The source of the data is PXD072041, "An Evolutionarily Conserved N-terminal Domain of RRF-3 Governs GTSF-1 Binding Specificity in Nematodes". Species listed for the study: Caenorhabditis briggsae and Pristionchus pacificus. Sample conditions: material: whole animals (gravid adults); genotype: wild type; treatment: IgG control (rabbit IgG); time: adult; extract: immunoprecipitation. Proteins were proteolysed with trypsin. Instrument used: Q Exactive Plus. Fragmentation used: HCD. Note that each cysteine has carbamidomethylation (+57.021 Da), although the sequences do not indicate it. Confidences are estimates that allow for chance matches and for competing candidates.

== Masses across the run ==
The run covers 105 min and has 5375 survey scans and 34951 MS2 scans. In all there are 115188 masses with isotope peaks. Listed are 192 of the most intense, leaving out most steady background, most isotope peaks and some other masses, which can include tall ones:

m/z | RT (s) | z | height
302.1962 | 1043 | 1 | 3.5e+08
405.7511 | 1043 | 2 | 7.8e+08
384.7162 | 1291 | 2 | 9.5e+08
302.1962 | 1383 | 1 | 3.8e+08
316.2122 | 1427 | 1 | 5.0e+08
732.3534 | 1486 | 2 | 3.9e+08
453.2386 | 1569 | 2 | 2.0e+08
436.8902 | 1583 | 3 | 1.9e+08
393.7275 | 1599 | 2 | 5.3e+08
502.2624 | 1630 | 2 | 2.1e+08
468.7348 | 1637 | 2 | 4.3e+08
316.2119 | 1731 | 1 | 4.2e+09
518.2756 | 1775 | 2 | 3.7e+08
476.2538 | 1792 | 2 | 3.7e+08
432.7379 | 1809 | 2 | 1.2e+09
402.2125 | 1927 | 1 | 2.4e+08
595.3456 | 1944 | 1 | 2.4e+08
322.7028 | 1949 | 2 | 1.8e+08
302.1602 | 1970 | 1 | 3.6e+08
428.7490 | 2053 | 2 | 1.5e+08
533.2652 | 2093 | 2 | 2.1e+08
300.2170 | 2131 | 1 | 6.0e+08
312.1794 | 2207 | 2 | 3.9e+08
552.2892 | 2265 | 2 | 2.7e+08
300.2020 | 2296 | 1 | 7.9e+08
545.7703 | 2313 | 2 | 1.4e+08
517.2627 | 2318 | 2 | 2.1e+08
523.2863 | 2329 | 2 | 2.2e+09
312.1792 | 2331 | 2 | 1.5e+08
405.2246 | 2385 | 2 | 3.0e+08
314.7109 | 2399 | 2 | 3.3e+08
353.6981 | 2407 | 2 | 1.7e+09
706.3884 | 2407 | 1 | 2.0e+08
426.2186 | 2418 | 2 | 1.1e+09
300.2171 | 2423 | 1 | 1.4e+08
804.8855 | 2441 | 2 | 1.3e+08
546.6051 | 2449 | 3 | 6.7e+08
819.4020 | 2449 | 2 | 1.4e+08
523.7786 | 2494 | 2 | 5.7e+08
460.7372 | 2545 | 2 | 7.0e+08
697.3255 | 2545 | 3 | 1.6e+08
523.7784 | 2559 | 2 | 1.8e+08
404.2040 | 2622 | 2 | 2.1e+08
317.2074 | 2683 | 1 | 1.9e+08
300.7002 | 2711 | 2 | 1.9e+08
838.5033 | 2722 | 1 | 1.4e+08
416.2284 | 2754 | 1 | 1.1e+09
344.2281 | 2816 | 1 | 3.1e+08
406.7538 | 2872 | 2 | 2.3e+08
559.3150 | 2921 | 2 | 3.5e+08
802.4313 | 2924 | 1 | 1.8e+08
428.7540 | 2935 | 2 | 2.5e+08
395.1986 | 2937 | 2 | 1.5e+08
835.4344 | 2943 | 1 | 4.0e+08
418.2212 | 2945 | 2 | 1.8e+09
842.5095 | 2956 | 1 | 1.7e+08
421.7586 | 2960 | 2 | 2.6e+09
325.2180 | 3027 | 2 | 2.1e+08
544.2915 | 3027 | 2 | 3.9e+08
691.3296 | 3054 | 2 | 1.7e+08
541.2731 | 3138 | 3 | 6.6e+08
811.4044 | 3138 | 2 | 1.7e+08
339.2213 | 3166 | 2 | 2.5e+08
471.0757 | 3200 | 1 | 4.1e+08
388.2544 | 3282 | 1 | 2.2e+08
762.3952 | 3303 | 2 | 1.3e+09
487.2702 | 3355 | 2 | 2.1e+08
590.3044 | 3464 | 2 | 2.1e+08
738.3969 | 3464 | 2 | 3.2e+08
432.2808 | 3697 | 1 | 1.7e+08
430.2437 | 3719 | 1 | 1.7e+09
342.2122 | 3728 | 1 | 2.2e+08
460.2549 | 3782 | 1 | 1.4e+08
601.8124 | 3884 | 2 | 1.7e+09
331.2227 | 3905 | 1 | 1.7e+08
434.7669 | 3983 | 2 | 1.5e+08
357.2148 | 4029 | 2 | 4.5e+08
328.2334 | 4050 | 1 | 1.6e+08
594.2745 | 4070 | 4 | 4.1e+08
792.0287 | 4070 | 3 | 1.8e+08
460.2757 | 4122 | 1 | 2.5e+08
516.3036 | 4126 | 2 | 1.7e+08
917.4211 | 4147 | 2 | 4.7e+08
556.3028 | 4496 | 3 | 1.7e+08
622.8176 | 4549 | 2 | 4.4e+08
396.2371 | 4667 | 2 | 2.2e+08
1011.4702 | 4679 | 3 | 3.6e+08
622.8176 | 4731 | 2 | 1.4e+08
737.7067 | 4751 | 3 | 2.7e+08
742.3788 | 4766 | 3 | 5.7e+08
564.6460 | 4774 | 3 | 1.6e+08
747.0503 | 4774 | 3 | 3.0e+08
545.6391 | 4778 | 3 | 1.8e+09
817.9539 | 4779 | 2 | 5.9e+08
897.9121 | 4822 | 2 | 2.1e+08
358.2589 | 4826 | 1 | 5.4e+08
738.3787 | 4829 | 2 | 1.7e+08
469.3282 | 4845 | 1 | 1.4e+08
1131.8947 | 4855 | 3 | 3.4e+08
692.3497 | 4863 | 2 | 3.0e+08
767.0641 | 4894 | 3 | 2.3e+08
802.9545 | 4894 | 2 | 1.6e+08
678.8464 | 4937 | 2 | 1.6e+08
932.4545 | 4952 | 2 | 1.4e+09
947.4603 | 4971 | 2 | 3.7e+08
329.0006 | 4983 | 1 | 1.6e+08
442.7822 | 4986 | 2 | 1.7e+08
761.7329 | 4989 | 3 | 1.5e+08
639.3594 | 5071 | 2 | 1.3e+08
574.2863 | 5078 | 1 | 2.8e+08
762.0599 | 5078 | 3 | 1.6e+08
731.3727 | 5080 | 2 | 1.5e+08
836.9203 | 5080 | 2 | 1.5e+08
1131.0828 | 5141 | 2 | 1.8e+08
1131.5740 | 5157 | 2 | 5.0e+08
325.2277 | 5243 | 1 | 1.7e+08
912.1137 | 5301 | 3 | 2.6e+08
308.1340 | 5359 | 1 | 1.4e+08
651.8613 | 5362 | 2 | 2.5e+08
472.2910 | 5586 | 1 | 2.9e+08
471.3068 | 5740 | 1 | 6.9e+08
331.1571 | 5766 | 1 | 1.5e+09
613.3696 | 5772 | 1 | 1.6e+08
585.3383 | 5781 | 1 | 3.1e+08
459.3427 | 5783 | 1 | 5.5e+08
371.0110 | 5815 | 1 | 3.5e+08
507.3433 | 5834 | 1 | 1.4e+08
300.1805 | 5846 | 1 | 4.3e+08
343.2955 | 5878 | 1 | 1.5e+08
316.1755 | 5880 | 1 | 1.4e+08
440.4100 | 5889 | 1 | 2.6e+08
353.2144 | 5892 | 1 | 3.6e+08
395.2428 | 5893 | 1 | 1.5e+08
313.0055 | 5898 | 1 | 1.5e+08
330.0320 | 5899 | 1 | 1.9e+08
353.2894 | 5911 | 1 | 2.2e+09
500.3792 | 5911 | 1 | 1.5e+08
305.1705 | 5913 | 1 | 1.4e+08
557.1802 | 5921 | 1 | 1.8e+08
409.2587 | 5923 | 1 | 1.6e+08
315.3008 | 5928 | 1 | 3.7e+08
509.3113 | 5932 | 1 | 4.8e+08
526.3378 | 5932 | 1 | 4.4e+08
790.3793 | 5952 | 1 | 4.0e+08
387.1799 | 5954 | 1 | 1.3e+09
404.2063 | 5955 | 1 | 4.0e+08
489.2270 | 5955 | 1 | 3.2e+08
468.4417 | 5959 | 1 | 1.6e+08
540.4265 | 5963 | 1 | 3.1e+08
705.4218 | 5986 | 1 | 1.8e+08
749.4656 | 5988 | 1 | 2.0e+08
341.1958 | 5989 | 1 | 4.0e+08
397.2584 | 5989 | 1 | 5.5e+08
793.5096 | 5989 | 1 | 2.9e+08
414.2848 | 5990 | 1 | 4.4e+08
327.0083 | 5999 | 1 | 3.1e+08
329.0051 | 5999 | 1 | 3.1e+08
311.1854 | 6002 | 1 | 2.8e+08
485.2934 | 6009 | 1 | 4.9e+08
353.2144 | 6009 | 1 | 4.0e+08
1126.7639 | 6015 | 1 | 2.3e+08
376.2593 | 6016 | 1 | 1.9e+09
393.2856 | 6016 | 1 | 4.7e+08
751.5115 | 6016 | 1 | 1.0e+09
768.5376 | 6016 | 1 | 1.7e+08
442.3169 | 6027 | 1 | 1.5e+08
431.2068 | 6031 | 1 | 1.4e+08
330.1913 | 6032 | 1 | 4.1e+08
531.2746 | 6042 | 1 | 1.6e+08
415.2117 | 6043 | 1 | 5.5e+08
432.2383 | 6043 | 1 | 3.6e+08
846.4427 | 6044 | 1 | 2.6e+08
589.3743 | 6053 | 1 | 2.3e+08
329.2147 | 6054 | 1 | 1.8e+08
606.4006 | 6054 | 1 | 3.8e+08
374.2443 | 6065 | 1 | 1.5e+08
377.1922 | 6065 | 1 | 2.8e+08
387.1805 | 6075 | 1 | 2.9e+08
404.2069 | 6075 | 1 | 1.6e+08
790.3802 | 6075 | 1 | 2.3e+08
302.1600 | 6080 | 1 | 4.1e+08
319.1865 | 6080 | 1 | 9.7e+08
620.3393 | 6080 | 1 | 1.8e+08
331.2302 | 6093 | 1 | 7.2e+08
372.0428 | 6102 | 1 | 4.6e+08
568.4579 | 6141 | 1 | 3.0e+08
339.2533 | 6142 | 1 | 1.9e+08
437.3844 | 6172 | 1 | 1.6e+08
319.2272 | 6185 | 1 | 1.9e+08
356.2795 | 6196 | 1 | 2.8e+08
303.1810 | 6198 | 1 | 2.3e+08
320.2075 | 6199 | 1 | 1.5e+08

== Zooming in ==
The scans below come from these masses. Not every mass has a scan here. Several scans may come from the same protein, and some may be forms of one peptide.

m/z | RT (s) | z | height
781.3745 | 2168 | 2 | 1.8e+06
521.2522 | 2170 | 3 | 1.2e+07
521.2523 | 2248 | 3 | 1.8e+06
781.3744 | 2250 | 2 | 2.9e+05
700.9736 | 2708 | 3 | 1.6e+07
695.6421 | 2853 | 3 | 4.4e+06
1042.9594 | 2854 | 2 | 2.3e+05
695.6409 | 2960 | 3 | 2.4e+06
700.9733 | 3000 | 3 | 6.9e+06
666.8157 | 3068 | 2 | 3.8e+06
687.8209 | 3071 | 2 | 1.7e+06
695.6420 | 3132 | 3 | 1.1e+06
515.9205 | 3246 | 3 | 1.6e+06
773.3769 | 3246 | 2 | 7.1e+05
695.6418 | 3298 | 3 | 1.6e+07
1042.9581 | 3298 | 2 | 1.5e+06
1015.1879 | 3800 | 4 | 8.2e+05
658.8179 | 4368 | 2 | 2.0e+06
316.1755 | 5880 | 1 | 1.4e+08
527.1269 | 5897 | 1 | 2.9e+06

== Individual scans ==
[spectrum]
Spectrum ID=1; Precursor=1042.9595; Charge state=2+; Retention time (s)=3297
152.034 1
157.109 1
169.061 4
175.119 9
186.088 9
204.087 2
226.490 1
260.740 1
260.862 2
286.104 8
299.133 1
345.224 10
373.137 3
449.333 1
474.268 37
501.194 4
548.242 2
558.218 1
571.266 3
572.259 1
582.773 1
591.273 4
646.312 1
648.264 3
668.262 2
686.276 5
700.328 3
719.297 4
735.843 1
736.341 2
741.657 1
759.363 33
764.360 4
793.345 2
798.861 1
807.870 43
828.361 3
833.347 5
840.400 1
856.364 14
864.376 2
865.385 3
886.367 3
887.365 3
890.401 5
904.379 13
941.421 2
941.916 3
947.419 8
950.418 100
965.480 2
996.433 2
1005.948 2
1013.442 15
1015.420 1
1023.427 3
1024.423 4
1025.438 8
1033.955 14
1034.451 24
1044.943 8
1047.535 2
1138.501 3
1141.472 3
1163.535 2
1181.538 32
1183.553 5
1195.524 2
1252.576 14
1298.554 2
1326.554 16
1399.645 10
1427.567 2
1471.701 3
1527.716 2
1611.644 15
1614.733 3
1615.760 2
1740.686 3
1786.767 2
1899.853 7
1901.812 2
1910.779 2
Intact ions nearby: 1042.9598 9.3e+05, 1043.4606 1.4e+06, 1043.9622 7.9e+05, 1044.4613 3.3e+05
Hits: {"GQP[Oxidation]GDSGAFAHPGMP[Oxidation]GDEGLR": "fairly confident, 90%"}
From: Emb-9 (WBGene00092082, A0A2A6BQ56, Pristionchus pacificus)
Fragment ions:
y19²⁺ 950.418
y16²⁺ 807.870
y4 474.268
y7 759.363
y11 1181.538
precursor-NH3²⁺ 1034.451
b14 1326.554
b17 1611.644
precursor-H2O²⁺ 1033.955
y12 1252.576
b10 904.379
y3 345.224
y13 1399.645
b2 186.088
y1 175.119
y9 947.419
int. P[Oxidation]GD 286.104
y19 1899.853
b8 686.276
b9 833.347
y8 890.401
int. P[Oxidation]GDSGA 501.194
y15²⁺ 764.360
b2-NH3 169.061
y11²⁺ 591.273
b11-NH3 1024.423
b10-NH3 887.365
y19-NH3²⁺ 941.916
b11-H2O 1023.427
y17²⁺ 865.385
y16 1614.733
y13²⁺ 700.328
b12 1138.501
b18 1740.686
int. P[Oxidation]GDS 373.137
b10-H2O 886.367
y15 1527.716
b20 1910.779
b13 1195.524
y20-NH3²⁺ 1005.948
y19-H2O²⁺ 941.421
b8-H2O 668.262
y18 1786.767
a14 1298.554
y14²⁺ M+1 736.341
y11-H2O 1163.535
b6 558.218
y6 646.312
y14²⁺ 735.843
y16-H2O²⁺ 798.861
b3 299.133
y1-H2O 157.109
y5-NH3 572.259

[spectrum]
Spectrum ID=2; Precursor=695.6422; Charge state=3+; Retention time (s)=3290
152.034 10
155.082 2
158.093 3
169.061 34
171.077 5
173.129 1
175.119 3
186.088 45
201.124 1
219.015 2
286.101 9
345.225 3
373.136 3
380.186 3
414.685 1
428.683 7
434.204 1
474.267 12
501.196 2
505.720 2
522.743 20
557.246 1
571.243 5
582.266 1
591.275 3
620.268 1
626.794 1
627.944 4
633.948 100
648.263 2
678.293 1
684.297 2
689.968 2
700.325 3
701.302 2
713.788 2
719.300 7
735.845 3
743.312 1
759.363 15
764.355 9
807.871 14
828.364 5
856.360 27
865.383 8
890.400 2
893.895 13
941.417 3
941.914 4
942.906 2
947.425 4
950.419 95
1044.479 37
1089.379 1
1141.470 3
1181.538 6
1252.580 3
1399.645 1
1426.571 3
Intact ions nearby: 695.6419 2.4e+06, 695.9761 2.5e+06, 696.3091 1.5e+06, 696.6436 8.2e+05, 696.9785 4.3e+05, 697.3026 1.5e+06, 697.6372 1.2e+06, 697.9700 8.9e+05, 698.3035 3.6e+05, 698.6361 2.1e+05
The same neutral mass as scan 1, in a different charge state and at about the same time. Shared peaks include scan 1's y12, y13, y13²⁺, y14²⁺, y15²⁺, y16²⁺, y17²⁺ and y19²⁺.
Hits: {"GQP[Oxidation]GDSGAFAHPGMP[Oxidation]GDEGLR": "leaning, 75%"}
From: Emb-9 (WBGene00092082, A0A2A6BQ56, Pristionchus pacificus), if the peptide is right
Fragment ions:
y19³⁺ 633.948
y19²⁺ 950.419
b2 186.088
y10 1044.479
b2-NH3 169.061
y10²⁺ 522.743
y7 759.363
y16²⁺ 807.871
y18²⁺ 893.895
y4 474.267
y15²⁺ 764.355
int. P[Oxidation]GD 286.101
y17²⁺ 865.383
y11 1181.538
int. P[Oxidation]G 171.077
y9 947.425
y19-NH3²⁺ 941.914
int. P[Oxidation]GDS 373.136
a2 158.093
y13²⁺ 700.325
y14²⁺ 735.845
y19-H2O²⁺ 941.417
y3 345.225
y12 1252.580
y1 175.119
y11²⁺ 591.275
y7²⁺ 380.186
int. P[Oxidation]GDSGA 501.196
y8 890.400
precursor-NH3³⁺ 689.968
int. PG 155.082
y12²⁺ 626.794
y13 1399.645
y11-H2O²⁺ 582.266

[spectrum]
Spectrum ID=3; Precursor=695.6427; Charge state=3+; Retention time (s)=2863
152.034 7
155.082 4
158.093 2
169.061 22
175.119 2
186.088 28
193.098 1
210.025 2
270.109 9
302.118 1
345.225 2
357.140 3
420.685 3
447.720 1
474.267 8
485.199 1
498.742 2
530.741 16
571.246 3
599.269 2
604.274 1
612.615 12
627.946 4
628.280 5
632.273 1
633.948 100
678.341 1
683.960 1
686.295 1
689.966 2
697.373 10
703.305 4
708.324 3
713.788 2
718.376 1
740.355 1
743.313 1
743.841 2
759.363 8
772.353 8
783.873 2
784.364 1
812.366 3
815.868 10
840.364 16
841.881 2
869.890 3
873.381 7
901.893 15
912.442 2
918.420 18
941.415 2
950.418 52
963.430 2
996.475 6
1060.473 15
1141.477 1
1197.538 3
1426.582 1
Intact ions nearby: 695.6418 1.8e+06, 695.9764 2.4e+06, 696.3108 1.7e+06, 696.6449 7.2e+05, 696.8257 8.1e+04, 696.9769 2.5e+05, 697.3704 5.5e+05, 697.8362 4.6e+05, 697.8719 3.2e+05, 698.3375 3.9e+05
Same neutral mass as scan 1, at another charge, but 7 min earlier. A modification may sit on another residue here, which would move the fragments between the two sites. Shared peaks include scan 1's b2, y1, y3, y4, y7 and y19²⁺.
Hits: {"GQPGDSGAFAHPGM[Oxidation]P[Oxidation]GDEGLR": "tentative, 55%", "GQPGDSGAFAHP[Oxidation]GMP[Oxidation]GDEGLR": "doubtful, 20%"}
Too few site-determining ions to place the modification firmly.
From: Emb-9 (WBGene00092082, A0A2A6BQ56, Pristionchus pacificus), if the peptide is right
Fragment ions (best match):
y19³⁺ 633.948
y19²⁺ 950.418
b2 186.088
b2-NH3 169.061
y19-CH4SO²⁺ 918.420
y10²⁺ 530.741
y10 1060.473
y18²⁺ 901.893
y16²⁺ 815.868
int. PGD 270.109
y4 474.267
y15²⁺ 772.353
y7 759.363
y17²⁺ 873.381
y10-CH4SO 996.475
int. PG 155.082
y18-CH4SO²⁺ 869.890
y13²⁺ 708.324
int. PGDS 357.140
y11 1197.538
y3 345.225
y10-CH4SO²⁺ 498.742
y11²⁺ 599.269
y16-CH4SO²⁺ 783.873
y1 175.119
y19-H2O²⁺ 941.415
y14²⁺ 743.841
a2 158.093
precursor-NH3³⁺ 689.966
y15-CH4SO²⁺ 740.355
int. PGDSGA 485.199
int. PGM[Oxidation] 302.118

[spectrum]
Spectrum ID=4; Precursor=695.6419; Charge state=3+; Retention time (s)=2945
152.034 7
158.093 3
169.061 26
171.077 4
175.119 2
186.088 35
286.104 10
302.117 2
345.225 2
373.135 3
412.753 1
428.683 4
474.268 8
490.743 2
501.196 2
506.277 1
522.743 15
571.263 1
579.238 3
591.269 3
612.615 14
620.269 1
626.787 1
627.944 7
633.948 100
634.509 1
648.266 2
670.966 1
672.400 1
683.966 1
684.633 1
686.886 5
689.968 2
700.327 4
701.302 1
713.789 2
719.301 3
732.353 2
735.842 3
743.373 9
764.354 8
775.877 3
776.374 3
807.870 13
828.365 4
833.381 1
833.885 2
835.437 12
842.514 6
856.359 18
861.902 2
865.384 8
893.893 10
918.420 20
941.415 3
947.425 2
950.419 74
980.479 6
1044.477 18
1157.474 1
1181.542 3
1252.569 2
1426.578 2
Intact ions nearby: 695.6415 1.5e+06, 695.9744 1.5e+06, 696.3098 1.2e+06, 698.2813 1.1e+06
Same neutral mass as scan 1, in a different charge state, but 6 min earlier. A modification may sit on another residue here, which would move the fragments between the two sites. The peaks in common include scan 1's y11²⁺, y12, y13²⁺, y14²⁺, y15²⁺, y16²⁺, y17²⁺ and y19²⁺.
Hits: {"GQP[Oxidation]GDSGAFAHPGM[Oxidation]PGDEGLR": "leaning, 70%", "GQP[Oxidation]GDSGAFAHP[Oxidation]GMPGDEGLR": "doubtful, 10%", "GQP[Oxidation]GDSGAFAHPGMP[Oxidation]GDEGLR": "doubtful, 10%"}
Too few site-determining ions to place the modification firmly.
From: Emb-9 (WBGene00092082, A0A2A6BQ56, Pristionchus pacificus)
Fragment ions (best match):
y19³⁺ 633.948
y19²⁺ 950.419
b2 186.088
b2-NH3 169.061
y19-CH4SO²⁺ 918.420
y10 1044.477
y10²⁺ 522.743
y16²⁺ 807.870
y18²⁺ 893.893
int. P[Oxidation]GD 286.104
y7 743.373
y4 474.268
y15²⁺ 764.354
y17²⁺ 865.384
y10-CH4SO 980.479
y13²⁺ 700.327
int. P[Oxidation]G 171.077
y19-H2O²⁺ 941.415
int. P[Oxidation]GDS 373.135
y11²⁺ 591.269
a2 158.093
y14²⁺ 735.842
y11 1181.542
precursor-NH3³⁺ 689.968
int. P[Oxidation]GDSGA 501.196
y10-CH4SO²⁺ 490.743
y1 175.119
y9 947.425
y3 345.225
int. PGM[Oxidation] 302.117
y15-CH4SO²⁺ 732.353
y12 1252.569
y12²⁺ 626.787
y17-CH4SO²⁺ 833.381

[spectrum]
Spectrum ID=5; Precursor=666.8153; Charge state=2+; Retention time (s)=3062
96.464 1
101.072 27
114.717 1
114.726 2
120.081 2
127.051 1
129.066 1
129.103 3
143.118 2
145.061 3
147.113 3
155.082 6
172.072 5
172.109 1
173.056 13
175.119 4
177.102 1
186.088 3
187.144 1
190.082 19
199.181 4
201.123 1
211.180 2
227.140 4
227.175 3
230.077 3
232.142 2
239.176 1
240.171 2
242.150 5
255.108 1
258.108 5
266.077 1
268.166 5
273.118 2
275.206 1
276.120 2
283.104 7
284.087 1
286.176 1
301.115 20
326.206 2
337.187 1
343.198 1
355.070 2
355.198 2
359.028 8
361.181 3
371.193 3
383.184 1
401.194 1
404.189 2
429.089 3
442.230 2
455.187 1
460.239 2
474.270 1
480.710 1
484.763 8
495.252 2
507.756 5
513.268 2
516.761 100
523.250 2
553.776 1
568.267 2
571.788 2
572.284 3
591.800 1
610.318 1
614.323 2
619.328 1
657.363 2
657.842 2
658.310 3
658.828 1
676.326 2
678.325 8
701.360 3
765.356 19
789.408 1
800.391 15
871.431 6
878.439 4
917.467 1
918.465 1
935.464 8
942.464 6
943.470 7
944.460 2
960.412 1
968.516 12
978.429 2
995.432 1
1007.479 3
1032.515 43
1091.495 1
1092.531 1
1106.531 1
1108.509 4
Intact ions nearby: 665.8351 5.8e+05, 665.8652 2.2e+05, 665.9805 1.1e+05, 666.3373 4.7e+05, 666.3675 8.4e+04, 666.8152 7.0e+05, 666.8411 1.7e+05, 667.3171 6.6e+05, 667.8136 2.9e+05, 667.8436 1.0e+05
Hits: {"DGQPGLSGM[Oxidation]LGER": "confident, 99%"}
From: Emb-9 (WBGene00092082, A0A2A6BQ56, Pristionchus pacificus)
Fragment ions:
y10²⁺ 516.761
y10 1032.515
Q immonium 101.072
b3 301.115
y7 765.356
b2 173.056
y10-CH4SO 968.516
y10-CH4SO²⁺ 484.763
y6 678.325
y9 935.464
b3-H2O 283.104
int. PG 155.082
int. PGL 268.166
y10-H2O²⁺ 507.756
y1 175.119
y8 878.439
y7-CH4SO 701.360
y3 361.181
a2 145.061
int. GQ 186.088
y11-H2O²⁺ M+1 572.284
a3 273.118
y11-H2O²⁺ 571.788
int. PGLS 355.198
y6-CH4SO 614.323
y7²⁺ 383.184
y4 474.270
b3-NH3 284.087
b5 455.187
int. LS 201.123

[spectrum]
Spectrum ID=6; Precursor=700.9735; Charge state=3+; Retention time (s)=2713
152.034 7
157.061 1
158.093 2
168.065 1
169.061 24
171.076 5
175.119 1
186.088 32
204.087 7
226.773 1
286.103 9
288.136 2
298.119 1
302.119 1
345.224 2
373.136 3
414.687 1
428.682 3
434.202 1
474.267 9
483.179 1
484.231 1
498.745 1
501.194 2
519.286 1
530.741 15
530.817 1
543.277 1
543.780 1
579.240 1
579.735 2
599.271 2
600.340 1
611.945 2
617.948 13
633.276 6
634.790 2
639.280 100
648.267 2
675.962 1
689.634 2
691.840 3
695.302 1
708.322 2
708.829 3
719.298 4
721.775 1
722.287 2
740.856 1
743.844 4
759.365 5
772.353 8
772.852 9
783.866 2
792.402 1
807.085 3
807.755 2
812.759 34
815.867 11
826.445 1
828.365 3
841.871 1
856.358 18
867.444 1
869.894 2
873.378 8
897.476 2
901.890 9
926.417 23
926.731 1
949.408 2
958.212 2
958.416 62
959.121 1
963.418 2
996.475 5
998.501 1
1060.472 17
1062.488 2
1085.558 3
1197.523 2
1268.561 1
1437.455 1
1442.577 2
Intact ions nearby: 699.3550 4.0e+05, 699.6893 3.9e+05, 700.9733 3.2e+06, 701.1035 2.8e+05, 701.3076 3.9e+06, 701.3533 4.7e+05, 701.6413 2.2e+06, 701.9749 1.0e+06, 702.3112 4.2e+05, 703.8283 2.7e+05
Against scan 1, the neutral mass is about 15.99 Da heavier. Shared peaks include that scan's b2, y1, y3, y4 and y7. Shifted by that mass, divided by the ion's charge: that scan's y9 to 963.418, y11 to 1197.523, y11²⁺ to 599.271, y12 to 1268.561, y13²⁺ to 708.322.
Hits: {"GQP[Oxidation]GDSGAFAHPGM[Oxidation]P[Oxidation]GDEGLR": "leaning, 65%", "GQP[Oxidation]GDSGAFAHP[Oxidation]GMP[Oxidation]GDEGLR": "doubtful, 10%"}
Too few site-determining ions to place the modification firmly.
From: Emb-9 (WBGene00092082, A0A2A6BQ56, Pristionchus pacificus), if the peptide is right
Fragment ions (best match):
y19³⁺ 639.280
y19²⁺ 958.416
b2 186.088
b2-NH3 169.061
y19-CH4SO²⁺ 926.417
y10 1060.472
y10²⁺ 530.741
y16²⁺ 815.867
int. P[Oxidation]GD 286.103
y4 474.267
y15²⁺ M+1 772.852
y18²⁺ 901.890
y15²⁺ 772.353
y17²⁺ 873.378
y10-CH4SO 996.475
y7 759.365
int. P[Oxidation]G 171.076
b15-H2O²⁺ 719.298
y14²⁺ 743.844
int. P[Oxidation]GDS 373.136
y13²⁺ M+1 708.829
y18-CH4SO²⁺ 869.894
y16-CH4SO²⁺ 783.866
y19-H2O²⁺ 949.408
a2 158.093
y11²⁺ 599.271
y12²⁺ 634.790
y3 345.224
y13²⁺ 708.322
y9 963.418
int. P[Oxidation]GDSGA 501.194
y11 1197.523
int. PGM[Oxidation] 302.119
y1 175.119
precursor-NH3³⁺ 695.302
y12 1268.561

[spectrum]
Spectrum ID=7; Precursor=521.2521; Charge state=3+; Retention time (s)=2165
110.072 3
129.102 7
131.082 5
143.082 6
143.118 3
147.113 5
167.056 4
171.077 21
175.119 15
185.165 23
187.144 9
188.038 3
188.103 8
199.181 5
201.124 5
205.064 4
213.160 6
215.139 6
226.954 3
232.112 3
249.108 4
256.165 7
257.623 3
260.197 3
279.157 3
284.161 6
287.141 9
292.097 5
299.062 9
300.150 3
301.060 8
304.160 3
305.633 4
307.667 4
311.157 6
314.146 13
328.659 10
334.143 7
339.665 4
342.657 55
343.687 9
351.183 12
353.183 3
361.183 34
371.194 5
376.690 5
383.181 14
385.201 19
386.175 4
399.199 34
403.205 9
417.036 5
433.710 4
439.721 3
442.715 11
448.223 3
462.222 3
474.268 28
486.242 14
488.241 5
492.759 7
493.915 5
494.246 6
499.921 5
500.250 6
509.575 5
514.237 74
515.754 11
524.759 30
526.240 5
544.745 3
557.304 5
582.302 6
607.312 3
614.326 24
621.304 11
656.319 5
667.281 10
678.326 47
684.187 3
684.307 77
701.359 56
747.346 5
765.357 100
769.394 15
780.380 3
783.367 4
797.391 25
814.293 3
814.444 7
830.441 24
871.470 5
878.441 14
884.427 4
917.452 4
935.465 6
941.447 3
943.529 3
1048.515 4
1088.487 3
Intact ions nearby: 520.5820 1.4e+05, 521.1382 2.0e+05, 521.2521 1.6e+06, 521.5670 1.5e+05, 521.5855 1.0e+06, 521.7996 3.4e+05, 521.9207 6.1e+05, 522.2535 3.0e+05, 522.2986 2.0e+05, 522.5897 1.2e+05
Against scan 5, the neutral mass is about 229.12 Da heavier. The peaks in common include that scan's y1, y3, y4, y6, y7, y7²⁺, y8 and y9. Shifted by that mass: scan 5's b5 to 684.307 (b7 here).
Hits: {"GRDGQP[Oxidation]GLSGM[Oxidation]LGER": "fairly confident, 90%"}
From: Emb-9 (WBGene00092082, A0A2A6BQ56, Pristionchus pacificus)
Fragment ions:
y7 765.357
b7 684.307
b5 514.237
y7-CH4SO 701.359
b7²⁺ 342.657
y6 678.326
y3 361.183
b8²⁺ 399.199
y10²⁺ 524.759
y4 474.268
b8 797.391
y6-CH4SO 614.326
int. P[Oxidation]G 171.077
y1 175.119
a8 769.394
y8 878.441
y7²⁺ 383.181
a5 486.242
b6²⁺ 314.146
y7-CH4SO²⁺ 351.183
y5 621.304
b9²⁺ 442.715
y10-H2O²⁺ 515.754
b7-NH3 667.281
y8-CH4SO 814.444
y10-CH4SO²⁺ 492.759
b7-NH3²⁺ 334.143
y9 935.465
y5²⁺ 311.157
int. P[Oxidation]GL 284.161
int. P[Oxidation]G-CO 143.082
int. SGM[Oxidation] 292.097
y5-CH4SO 557.304
int. LS 201.124
y9-CH4SO 871.470
y7-H2O 747.346
precursor-CH4SO³⁺ 499.921
int. P[Oxidation]GLS 371.194
b6-NH3²⁺ 305.633
y6-CH4SO²⁺ 307.667
y10 1048.515
b4 386.175
y9-H2O 917.452
int. GM[Oxidation] 205.064
y6²⁺ 339.665
b9-H2O²⁺ 433.710
b5-NH3²⁺ 249.108
b9 884.427
y8²⁺ 439.721
b11²⁺ 544.745
b10 941.447
b5²⁺ 257.623
y2 304.160
y5-CH4SO²⁺ 279.157
b11 1088.487
b10-H2O²⁺ 462.222

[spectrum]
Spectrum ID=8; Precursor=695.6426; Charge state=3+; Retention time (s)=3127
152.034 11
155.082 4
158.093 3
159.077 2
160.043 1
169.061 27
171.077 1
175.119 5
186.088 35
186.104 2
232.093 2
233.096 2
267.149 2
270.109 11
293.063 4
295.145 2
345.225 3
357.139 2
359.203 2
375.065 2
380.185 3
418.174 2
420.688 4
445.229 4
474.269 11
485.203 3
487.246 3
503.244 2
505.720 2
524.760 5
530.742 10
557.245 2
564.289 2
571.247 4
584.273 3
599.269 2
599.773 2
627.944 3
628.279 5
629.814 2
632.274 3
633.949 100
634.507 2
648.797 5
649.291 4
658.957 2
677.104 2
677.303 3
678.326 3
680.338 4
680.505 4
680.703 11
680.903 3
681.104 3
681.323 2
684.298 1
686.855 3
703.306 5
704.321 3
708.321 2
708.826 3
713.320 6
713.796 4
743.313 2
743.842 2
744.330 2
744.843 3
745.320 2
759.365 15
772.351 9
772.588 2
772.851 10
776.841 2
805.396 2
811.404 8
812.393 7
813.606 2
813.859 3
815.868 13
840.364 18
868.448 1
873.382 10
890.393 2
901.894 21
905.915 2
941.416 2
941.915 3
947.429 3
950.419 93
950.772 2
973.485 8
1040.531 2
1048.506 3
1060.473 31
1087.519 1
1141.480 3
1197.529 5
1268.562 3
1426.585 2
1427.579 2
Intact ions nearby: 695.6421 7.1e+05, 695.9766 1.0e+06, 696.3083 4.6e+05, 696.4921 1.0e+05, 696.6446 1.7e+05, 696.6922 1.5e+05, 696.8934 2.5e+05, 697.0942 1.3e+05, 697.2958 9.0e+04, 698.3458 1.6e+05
The same neutral mass as scan 1, at another charge, but 3 min earlier. A modification may sit on another residue here, which would move the fragments between the two sites. The peaks in common include scan 1's b2, y1, y3, y4, y7, y9 and y19²⁺.
Hits: {"GQPGDSGAFAHP[Oxidation]GMP[Oxidation]GDEGLR": "leaning, 75%"}
From: Emb-9 (WBGene00092082, A0A2A6BQ56, Pristionchus pacificus), if the peptide is right
Fragment ions:
y19³⁺ 633.949
y19²⁺ 950.419
b2 186.088
y10 1060.473
b2-NH3 169.061
y18²⁺ 901.894
y7 759.365
y16²⁺ 815.868
y4 474.269
int. PGD 270.109
y10²⁺ 530.742
y15²⁺ M+1 772.851
y17²⁺ 873.382
y15²⁺ 772.351
y11 1197.529
y1 175.119
int. PG 155.082
a2 158.093
y12 1268.562
y19-NH3²⁺ 941.915
y7²⁺ 380.185
y9 947.429
y3 345.225
int. PGDSGA 485.203
y14²⁺ 743.842
y19-H2O²⁺ 941.416
int. PGDS 357.139
y11²⁺ M+1 599.773
y13²⁺ 708.321
y11²⁺ 599.269
int. P[Oxidation]G 171.077

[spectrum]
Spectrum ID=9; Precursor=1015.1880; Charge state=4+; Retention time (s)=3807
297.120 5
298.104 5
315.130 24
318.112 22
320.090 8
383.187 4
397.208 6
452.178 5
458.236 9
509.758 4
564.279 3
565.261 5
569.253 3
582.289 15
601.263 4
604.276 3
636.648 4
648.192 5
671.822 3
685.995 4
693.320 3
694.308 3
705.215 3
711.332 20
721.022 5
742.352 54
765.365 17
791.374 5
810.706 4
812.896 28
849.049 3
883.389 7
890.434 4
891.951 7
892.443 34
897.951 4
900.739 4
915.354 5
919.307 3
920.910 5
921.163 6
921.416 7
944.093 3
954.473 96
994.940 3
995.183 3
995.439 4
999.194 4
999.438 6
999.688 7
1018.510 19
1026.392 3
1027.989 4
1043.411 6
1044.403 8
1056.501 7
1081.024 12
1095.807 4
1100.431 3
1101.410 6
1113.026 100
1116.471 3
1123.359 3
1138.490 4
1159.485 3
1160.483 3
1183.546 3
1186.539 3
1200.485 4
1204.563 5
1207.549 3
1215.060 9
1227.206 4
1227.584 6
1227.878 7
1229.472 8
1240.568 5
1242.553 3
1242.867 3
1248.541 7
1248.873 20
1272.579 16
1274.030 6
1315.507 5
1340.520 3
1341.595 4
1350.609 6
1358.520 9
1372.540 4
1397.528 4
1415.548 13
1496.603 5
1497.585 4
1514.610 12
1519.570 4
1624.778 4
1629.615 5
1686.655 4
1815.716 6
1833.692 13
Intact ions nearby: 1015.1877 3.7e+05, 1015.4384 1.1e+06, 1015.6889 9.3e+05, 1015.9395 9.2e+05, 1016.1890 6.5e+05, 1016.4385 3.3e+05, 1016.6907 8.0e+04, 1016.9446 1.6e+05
Hits: unassigned

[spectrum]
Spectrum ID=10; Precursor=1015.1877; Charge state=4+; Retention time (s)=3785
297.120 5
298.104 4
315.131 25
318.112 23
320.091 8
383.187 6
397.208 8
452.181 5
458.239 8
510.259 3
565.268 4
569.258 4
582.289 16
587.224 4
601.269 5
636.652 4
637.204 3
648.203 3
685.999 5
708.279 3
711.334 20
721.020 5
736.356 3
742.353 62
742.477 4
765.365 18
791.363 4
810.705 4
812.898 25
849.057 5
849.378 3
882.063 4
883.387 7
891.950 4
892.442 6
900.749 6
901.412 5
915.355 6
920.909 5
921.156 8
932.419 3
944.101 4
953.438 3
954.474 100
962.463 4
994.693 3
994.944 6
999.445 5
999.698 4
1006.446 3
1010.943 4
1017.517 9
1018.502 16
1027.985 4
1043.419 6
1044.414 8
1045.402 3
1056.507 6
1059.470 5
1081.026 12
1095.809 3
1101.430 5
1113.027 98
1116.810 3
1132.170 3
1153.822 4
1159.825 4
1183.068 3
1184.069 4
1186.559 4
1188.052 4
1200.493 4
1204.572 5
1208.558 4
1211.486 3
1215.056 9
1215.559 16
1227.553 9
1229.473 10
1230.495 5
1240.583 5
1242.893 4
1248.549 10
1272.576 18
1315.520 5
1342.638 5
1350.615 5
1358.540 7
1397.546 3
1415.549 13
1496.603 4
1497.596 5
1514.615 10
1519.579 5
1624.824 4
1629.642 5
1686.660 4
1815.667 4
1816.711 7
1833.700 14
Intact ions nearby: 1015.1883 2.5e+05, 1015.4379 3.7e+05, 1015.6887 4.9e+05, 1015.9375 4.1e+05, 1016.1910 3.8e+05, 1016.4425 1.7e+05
Hits: none found

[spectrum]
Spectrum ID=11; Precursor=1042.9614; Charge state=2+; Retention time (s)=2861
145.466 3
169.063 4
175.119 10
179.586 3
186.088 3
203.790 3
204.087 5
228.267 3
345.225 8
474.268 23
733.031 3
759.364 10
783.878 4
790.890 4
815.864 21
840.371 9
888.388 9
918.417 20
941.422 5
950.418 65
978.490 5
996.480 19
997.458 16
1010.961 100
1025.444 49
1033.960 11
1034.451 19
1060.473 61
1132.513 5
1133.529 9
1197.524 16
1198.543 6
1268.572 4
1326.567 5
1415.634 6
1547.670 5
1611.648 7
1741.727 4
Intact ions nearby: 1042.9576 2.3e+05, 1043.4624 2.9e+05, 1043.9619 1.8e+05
Same precursor as scan 1, but 7 min earlier. A modification may sit on another residue here, which would move the fragments between the two sites. Shared peaks include scan 1's b2, b17, y1, y3, y4, y7 and y19²⁺.
Hits: {"GQPGDSGAFAHP[Oxidation]GMP[Oxidation]GDEGLR": "tentative, 55%", "GQPGDSGAFAHPGM[Oxidation]P[Oxidation]GDEGLR": "doubtful, 15%"}
Too few site-determining ions to place the modification firmly.
From: Emb-9 (WBGene00092082, A0A2A6BQ56, Pristionchus pacificus), if the peptide is right
Fragment ions (best match):
y19²⁺ 950.418
y10 1060.473
b11 1025.444
y4 474.268
y16²⁺ 815.864
precursor-NH3²⁺ 1034.451
y11 1197.524
precursor-H2O²⁺ 1033.960
y7 759.364
y1 175.119
b10 888.388
y3 345.225
b17 1611.648
y13 1415.634
y19-H2O²⁺ 941.422
b2-NH3 169.063
y12 1268.572
b2 186.088

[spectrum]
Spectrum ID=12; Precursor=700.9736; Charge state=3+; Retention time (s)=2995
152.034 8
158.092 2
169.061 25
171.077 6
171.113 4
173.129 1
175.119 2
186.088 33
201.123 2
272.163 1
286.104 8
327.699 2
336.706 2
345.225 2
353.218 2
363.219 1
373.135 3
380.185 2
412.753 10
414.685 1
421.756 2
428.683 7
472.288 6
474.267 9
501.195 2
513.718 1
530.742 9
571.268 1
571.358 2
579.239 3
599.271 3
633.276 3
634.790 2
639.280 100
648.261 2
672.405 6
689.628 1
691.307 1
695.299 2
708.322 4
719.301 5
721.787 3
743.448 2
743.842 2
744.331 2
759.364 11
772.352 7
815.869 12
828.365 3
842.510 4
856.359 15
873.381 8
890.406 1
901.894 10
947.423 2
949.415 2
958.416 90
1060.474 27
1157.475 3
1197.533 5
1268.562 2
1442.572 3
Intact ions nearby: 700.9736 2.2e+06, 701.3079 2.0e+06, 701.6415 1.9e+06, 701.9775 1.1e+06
Relative to scan 1, this peptide measures about 15.99 Da heavier. The peaks in common include scan 1's b2, y1, y3, y4, y7, y8 and y9. Moved by the same mass, divided by the ion's charge: that scan's y11 to 1197.533, y11²⁺ to 599.271, y12 to 1268.562, y13²⁺ to 708.322, y14²⁺ to 743.842.
Hits: {"GQP[Oxidation]GDSGAFAHP[Oxidation]GMP[Oxidation]GDEGLR": "leaning, 75%"}
From: Emb-9 (WBGene00092082, A0A2A6BQ56, Pristionchus pacificus), if the peptide is right
Fragment ions:
y19³⁺ 639.280
y19²⁺ 958.416
b2 186.088
y10 1060.474
b2-NH3 169.061
y16²⁺ 815.869
y7 759.364
y18²⁺ 901.894
y4 474.267
y10²⁺ 530.742
int. P[Oxidation]GD 286.104
y17²⁺ 873.381
y15²⁺ 772.352
int. P[Oxidation]G 171.077
b15-H2O²⁺ 719.301
y11 1197.533
int. GL 171.113
y13²⁺ 708.322
y11²⁺ 599.271
int. P[Oxidation]GDS 373.135
y12 1268.562
a2 158.092
y1 175.119
y3 345.225
y14²⁺ 743.842
y19-H2O²⁺ 949.415
y7²⁺ 380.185
y12²⁺ 634.790
y9 947.423
int. P[Oxidation]GDSGA 501.195
precursor-NH3³⁺ 695.299
y8 890.406

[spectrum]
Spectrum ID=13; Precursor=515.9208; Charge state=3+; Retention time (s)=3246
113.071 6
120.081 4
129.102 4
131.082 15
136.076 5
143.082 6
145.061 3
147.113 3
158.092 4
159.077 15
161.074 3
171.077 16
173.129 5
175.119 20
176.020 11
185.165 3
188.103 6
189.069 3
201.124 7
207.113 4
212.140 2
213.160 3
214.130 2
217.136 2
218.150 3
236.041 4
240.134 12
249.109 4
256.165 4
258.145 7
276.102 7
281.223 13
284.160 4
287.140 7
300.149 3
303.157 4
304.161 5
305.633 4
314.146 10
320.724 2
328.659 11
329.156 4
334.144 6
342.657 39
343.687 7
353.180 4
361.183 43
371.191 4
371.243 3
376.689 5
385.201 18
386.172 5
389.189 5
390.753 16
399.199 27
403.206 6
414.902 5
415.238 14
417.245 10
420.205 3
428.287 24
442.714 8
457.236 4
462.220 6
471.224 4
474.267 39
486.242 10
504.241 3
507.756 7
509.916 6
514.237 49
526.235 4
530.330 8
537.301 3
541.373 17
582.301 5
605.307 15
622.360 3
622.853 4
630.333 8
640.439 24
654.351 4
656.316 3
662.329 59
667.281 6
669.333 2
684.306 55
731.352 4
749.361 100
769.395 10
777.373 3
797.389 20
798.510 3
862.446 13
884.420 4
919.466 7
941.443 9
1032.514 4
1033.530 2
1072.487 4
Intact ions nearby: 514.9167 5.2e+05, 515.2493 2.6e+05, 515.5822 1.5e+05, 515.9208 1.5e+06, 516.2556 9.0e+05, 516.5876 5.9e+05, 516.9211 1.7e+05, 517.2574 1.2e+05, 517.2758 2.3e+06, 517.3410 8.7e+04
Against scan 7, the neutral mass is about 15.99 Da lighter. Shared peaks include scan 7's b8²⁺, b9, b9²⁺, b10, y1, y2, y3 and y4. Moved by the same mass, divided by the ion's charge: that scan's b11 to 1072.487, y5 to 605.307, y5²⁺ to 303.157, y6 to 662.329, y7 to 749.361.
Hits: {"GRDGQP[Oxidation]GLSGMLGER": "fairly confident, 90%"}
From: Emb-9 (WBGene00092082, A0A2A6BQ56, Pristionchus pacificus)
Fragment ions:
y7 749.361
y6 662.329
b7 684.306
b5 514.237
y3 361.183
b7²⁺ 342.657
y4 474.267
b8²⁺ 399.199
y1 175.119
b8 797.389
int. P[Oxidation]G 171.077
y5 605.307
y8 862.446
int. GLS-H2O 240.134
b6²⁺ 314.146
a8 769.395
a5 486.242
b10 941.443
b9²⁺ 442.714
y9 919.466
int. SGM 276.102
y10-H2O²⁺ 507.756
int. LS 201.124
int. GLS 258.145
b7-NH3 667.281
precursor-H2O³⁺ 509.916
int. P[Oxidation]G-CO 143.082
b10-H2O²⁺ 462.220
b7-NH3²⁺ 334.144
y2 304.161
int. LS-CO 173.129
int. P[Oxidation]GL 284.160
b6-NH3²⁺ 305.633
y7-H2O 731.352
b3 329.156
b5-NH3²⁺ 249.109
int. P[Oxidation]GLS 371.191
y4-NH3 457.236
b10²⁺ 471.224
y1-NH3 158.092
b11 1072.487
y10 1032.514
y5²⁺ 303.157
b9 884.420
int. GM 189.069
int. SG 145.061
int. GM-CO 161.074
b2 214.130

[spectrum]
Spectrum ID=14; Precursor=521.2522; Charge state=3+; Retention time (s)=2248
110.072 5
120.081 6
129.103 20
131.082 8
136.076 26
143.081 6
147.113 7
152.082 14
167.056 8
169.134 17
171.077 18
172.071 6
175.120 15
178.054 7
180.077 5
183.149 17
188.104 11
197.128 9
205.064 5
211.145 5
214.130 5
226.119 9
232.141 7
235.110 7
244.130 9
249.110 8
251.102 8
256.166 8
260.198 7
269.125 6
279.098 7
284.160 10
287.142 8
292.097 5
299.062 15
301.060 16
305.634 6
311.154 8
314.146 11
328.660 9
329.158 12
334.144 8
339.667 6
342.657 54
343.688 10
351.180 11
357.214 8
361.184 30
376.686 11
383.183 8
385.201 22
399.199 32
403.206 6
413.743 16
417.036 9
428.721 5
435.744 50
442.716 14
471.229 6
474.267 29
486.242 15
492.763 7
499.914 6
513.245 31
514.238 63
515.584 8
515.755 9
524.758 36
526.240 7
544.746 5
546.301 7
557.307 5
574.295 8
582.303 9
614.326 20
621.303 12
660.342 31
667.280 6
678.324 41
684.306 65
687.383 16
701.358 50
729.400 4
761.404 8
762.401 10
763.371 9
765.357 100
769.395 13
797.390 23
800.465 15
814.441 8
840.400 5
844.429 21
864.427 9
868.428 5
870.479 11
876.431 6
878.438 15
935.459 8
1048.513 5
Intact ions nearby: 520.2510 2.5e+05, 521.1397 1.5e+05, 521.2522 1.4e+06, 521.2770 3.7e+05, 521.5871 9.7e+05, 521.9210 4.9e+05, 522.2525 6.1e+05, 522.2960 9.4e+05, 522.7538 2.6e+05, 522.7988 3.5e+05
Same precursor as scan 7. Shared peaks include that scan's y6, y6²⁺, y7, y7²⁺, y8, y9, y10 and y10²⁺.
Hits: {"GRDGQP[Oxidation]GLSGM[Oxidation]LGER": "fairly confident, 90%"}
From: Emb-9 (WBGene00092082, A0A2A6BQ56, Pristionchus pacificus)
Fragment ions:
y7 765.357
b7 684.306
b5 514.238
b7²⁺ 342.657
y7-CH4SO 701.358
y6 678.324
y10²⁺ 524.758
b8²⁺ 399.199
y3 361.184
y4 474.267
b8 797.390
y6-CH4SO 614.326
int. P[Oxidation]G 171.077
y8 878.438
y1 175.120
a5 486.242
b9²⁺ 442.716
a8 769.395
b3 329.158
y5 621.303
y7-CH4SO²⁺ 351.180
b6²⁺ 314.146
int. P[Oxidation]GL 284.160
y10-H2O²⁺ 515.755
b7-NH3²⁺ 334.144
y9 935.459
y8-CH4SO 814.441
y5²⁺ 311.154
b5-NH3²⁺ 249.110
y7²⁺ 383.183
y10-CH4SO²⁺ 492.763
b7-NH3 667.280
int. P[Oxidation]G-CO 143.081
b6-NH3²⁺ 305.634
y6²⁺ 339.667
b10²⁺ 471.229
int. SGM[Oxidation] 292.097
b11²⁺ 544.746
y5-CH4SO 557.307
int. GM[Oxidation] 205.064
y10 1048.513
b2 214.130

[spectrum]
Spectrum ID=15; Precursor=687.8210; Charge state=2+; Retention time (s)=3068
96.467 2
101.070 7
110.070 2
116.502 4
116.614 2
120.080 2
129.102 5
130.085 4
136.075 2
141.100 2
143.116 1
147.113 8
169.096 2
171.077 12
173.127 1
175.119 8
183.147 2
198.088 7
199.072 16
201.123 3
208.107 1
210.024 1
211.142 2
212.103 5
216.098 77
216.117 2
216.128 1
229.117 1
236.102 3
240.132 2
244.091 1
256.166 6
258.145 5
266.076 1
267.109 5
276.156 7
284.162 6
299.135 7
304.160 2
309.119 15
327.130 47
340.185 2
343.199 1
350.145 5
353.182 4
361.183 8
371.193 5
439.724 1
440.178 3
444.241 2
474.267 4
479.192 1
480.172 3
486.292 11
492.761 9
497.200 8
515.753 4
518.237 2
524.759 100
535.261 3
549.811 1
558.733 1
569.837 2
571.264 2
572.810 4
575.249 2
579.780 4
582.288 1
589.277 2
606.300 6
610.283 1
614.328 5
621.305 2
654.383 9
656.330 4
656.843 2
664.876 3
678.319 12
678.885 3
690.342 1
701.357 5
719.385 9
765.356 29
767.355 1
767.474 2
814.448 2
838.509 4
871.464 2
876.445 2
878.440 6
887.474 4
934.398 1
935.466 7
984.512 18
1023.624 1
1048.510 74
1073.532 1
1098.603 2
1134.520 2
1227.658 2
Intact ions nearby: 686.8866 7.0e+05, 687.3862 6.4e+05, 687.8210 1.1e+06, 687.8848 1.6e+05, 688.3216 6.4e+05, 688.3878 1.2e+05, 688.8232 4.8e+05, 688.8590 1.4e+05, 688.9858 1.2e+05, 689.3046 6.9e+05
Hits: {"[Acetyl]-DGQPGLSGM[Oxidation]LGER": "doubtful, 30%"}
From: Emb-9 (WBGene00092082, A0A2A6BQ56, Pristionchus pacificus), if the peptide is right
Fragment ions:
y7 765.356
y6 678.319
b5 497.200
y3 361.183
y1 175.119
y9 935.466
Q immonium 101.070
y8 878.440
y7-CH4SO 701.357
y6-CH4SO 614.328
y4 474.267
b5-NH3 480.172
b4 440.178
y9-CH4SO 871.464
y2 304.160
y8-CH4SO 814.448
y5 621.305
b6 610.283
b5-H2O 479.192
a6 582.288
y8²⁺ 439.724

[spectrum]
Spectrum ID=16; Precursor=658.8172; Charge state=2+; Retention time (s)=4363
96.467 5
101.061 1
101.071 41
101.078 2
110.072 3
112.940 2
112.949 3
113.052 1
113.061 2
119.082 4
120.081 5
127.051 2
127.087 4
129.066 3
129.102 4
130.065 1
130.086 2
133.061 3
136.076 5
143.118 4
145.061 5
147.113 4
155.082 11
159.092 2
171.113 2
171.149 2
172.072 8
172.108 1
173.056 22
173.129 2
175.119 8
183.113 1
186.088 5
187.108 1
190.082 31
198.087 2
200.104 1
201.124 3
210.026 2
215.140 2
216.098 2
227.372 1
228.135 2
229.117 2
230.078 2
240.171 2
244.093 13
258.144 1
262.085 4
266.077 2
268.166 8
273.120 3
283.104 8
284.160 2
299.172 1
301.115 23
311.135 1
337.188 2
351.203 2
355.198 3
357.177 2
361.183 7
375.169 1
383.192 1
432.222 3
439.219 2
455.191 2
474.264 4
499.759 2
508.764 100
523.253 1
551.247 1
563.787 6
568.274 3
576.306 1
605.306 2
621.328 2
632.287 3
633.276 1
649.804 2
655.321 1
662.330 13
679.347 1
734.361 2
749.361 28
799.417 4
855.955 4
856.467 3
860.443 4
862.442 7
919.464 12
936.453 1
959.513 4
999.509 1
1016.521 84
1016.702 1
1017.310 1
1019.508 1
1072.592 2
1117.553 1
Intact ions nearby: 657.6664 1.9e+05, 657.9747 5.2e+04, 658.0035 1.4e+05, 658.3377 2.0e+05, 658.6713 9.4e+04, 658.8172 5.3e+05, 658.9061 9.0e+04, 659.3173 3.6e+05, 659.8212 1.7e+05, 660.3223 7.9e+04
Against scan 5, this peptide measures about 16.00 Da lighter. Shared peaks include scan 5's b2, b3, b5, y1, y3 and y4. Moved by the same mass: scan 5's y6 to 662.330, y7 to 749.361, y8 to 862.442, y9 to 919.464, y10 to 1016.521.
Hits: {"DGQPGLSGMLGER": "confident, 99%"}
From: Emb-9 (WBGene00092082, A0A2A6BQ56, Pristionchus pacificus)
Fragment ions:
y10²⁺ 508.764
y10 1016.521
Q immonium 101.071
y7 749.361
b3 301.115
b2 173.056
y6 662.330
y9 919.464
int. PG 155.082
b3-H2O 283.104
int. PGL 268.166
y1 175.119
y8 862.442
y3 361.183
y11-H2O²⁺ 563.787
a2 145.061
int. GQ 186.088
int. PG-CO 127.087
int. GL-CO 143.118
y4 474.264
a3 273.120
int. PGLS 355.198
b6 568.274
int. LS 201.124
y5 605.306
int. GL 171.113
y10-H2O²⁺ 499.759
b5 455.191
int. LS-CO 173.129
b6-NH3 551.247
int. GLS 258.144
int. LS-H2O 183.113

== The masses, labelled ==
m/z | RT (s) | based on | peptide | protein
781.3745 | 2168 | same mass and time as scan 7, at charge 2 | GRDGQP[Oxidation]GLSGM[Oxidation]LGER | Emb-9 (A0A2A6BQ56)
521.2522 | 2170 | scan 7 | GRDGQP[Oxidation]GLSGM[Oxidation]LGER | Emb-9 (A0A2A6BQ56)
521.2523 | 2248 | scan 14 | GRDGQP[Oxidation]GLSGM[Oxidation]LGER | Emb-9 (A0A2A6BQ56)
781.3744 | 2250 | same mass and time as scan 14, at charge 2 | GRDGQP[Oxidation]GLSGM[Oxidation]LGER | Emb-9 (A0A2A6BQ56)
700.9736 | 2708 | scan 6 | GQP[Oxidation]GDSGAFAHPGM[Oxidation]P[Oxidation]GDEGLR (uncertain) | Emb-9 (A0A2A6BQ56), if the peptide is right
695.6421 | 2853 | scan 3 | GQPGDSGAFAHPGM[Oxidation]P[Oxidation]GDEGLR (uncertain) | Emb-9 (A0A2A6BQ56), if the peptide is right
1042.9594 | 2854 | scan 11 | GQPGDSGAFAHP[Oxidation]GMP[Oxidation]GDEGLR (uncertain) | Emb-9 (A0A2A6BQ56), if the peptide is right
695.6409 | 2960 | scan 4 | GQP[Oxidation]GDSGAFAHPGM[Oxidation]PGDEGLR (site uncertain) | Emb-9 (A0A2A6BQ56)
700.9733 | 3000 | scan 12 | GQP[Oxidation]GDSGAFAHP[Oxidation]GMP[Oxidation]GDEGLR (uncertain) | Emb-9 (A0A2A6BQ56), if the peptide is right
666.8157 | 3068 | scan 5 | DGQPGLSGM[Oxidation]LGER | Emb-9 (A0A2A6BQ56)
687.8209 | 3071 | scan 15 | [Acetyl]-DGQPGLSGM[Oxidation]LGER (only a guess) | Emb-9 (A0A2A6BQ56), if the peptide is right
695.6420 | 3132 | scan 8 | GQPGDSGAFAHP[Oxidation]GMP[Oxidation]GDEGLR (uncertain) | Emb-9 (A0A2A6BQ56), if the peptide is right
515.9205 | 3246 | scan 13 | GRDGQP[Oxidation]GLSGMLGER | Emb-9 (A0A2A6BQ56)
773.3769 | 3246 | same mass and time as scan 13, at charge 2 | GRDGQP[Oxidation]GLSGMLGER | Emb-9 (A0A2A6BQ56)
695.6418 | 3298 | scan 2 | GQP[Oxidation]GDSGAFAHPGMP[Oxidation]GDEGLR (uncertain) | Emb-9 (A0A2A6BQ56), if the peptide is right
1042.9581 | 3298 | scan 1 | GQP[Oxidation]GDSGAFAHPGMP[Oxidation]GDEGLR | Emb-9 (A0A2A6BQ56)
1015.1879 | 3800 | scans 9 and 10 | unlabelled | -
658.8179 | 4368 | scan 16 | DGQPGLSGMLGER | Emb-9 (A0A2A6BQ56)
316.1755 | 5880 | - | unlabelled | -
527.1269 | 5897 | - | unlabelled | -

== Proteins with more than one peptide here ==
- Scans 1, 4, 5, 7, 13, 14 and 16: 3 peptides of Emb-9 (WBGene00092082, A0A2A6BQ56, Pristionchus pacificus). These scans cover residues 1031-1051 and 1129-1143 of its 1765 residues. Scans 2, 3, 6, 8, 11, 12 and 15 may belong here too.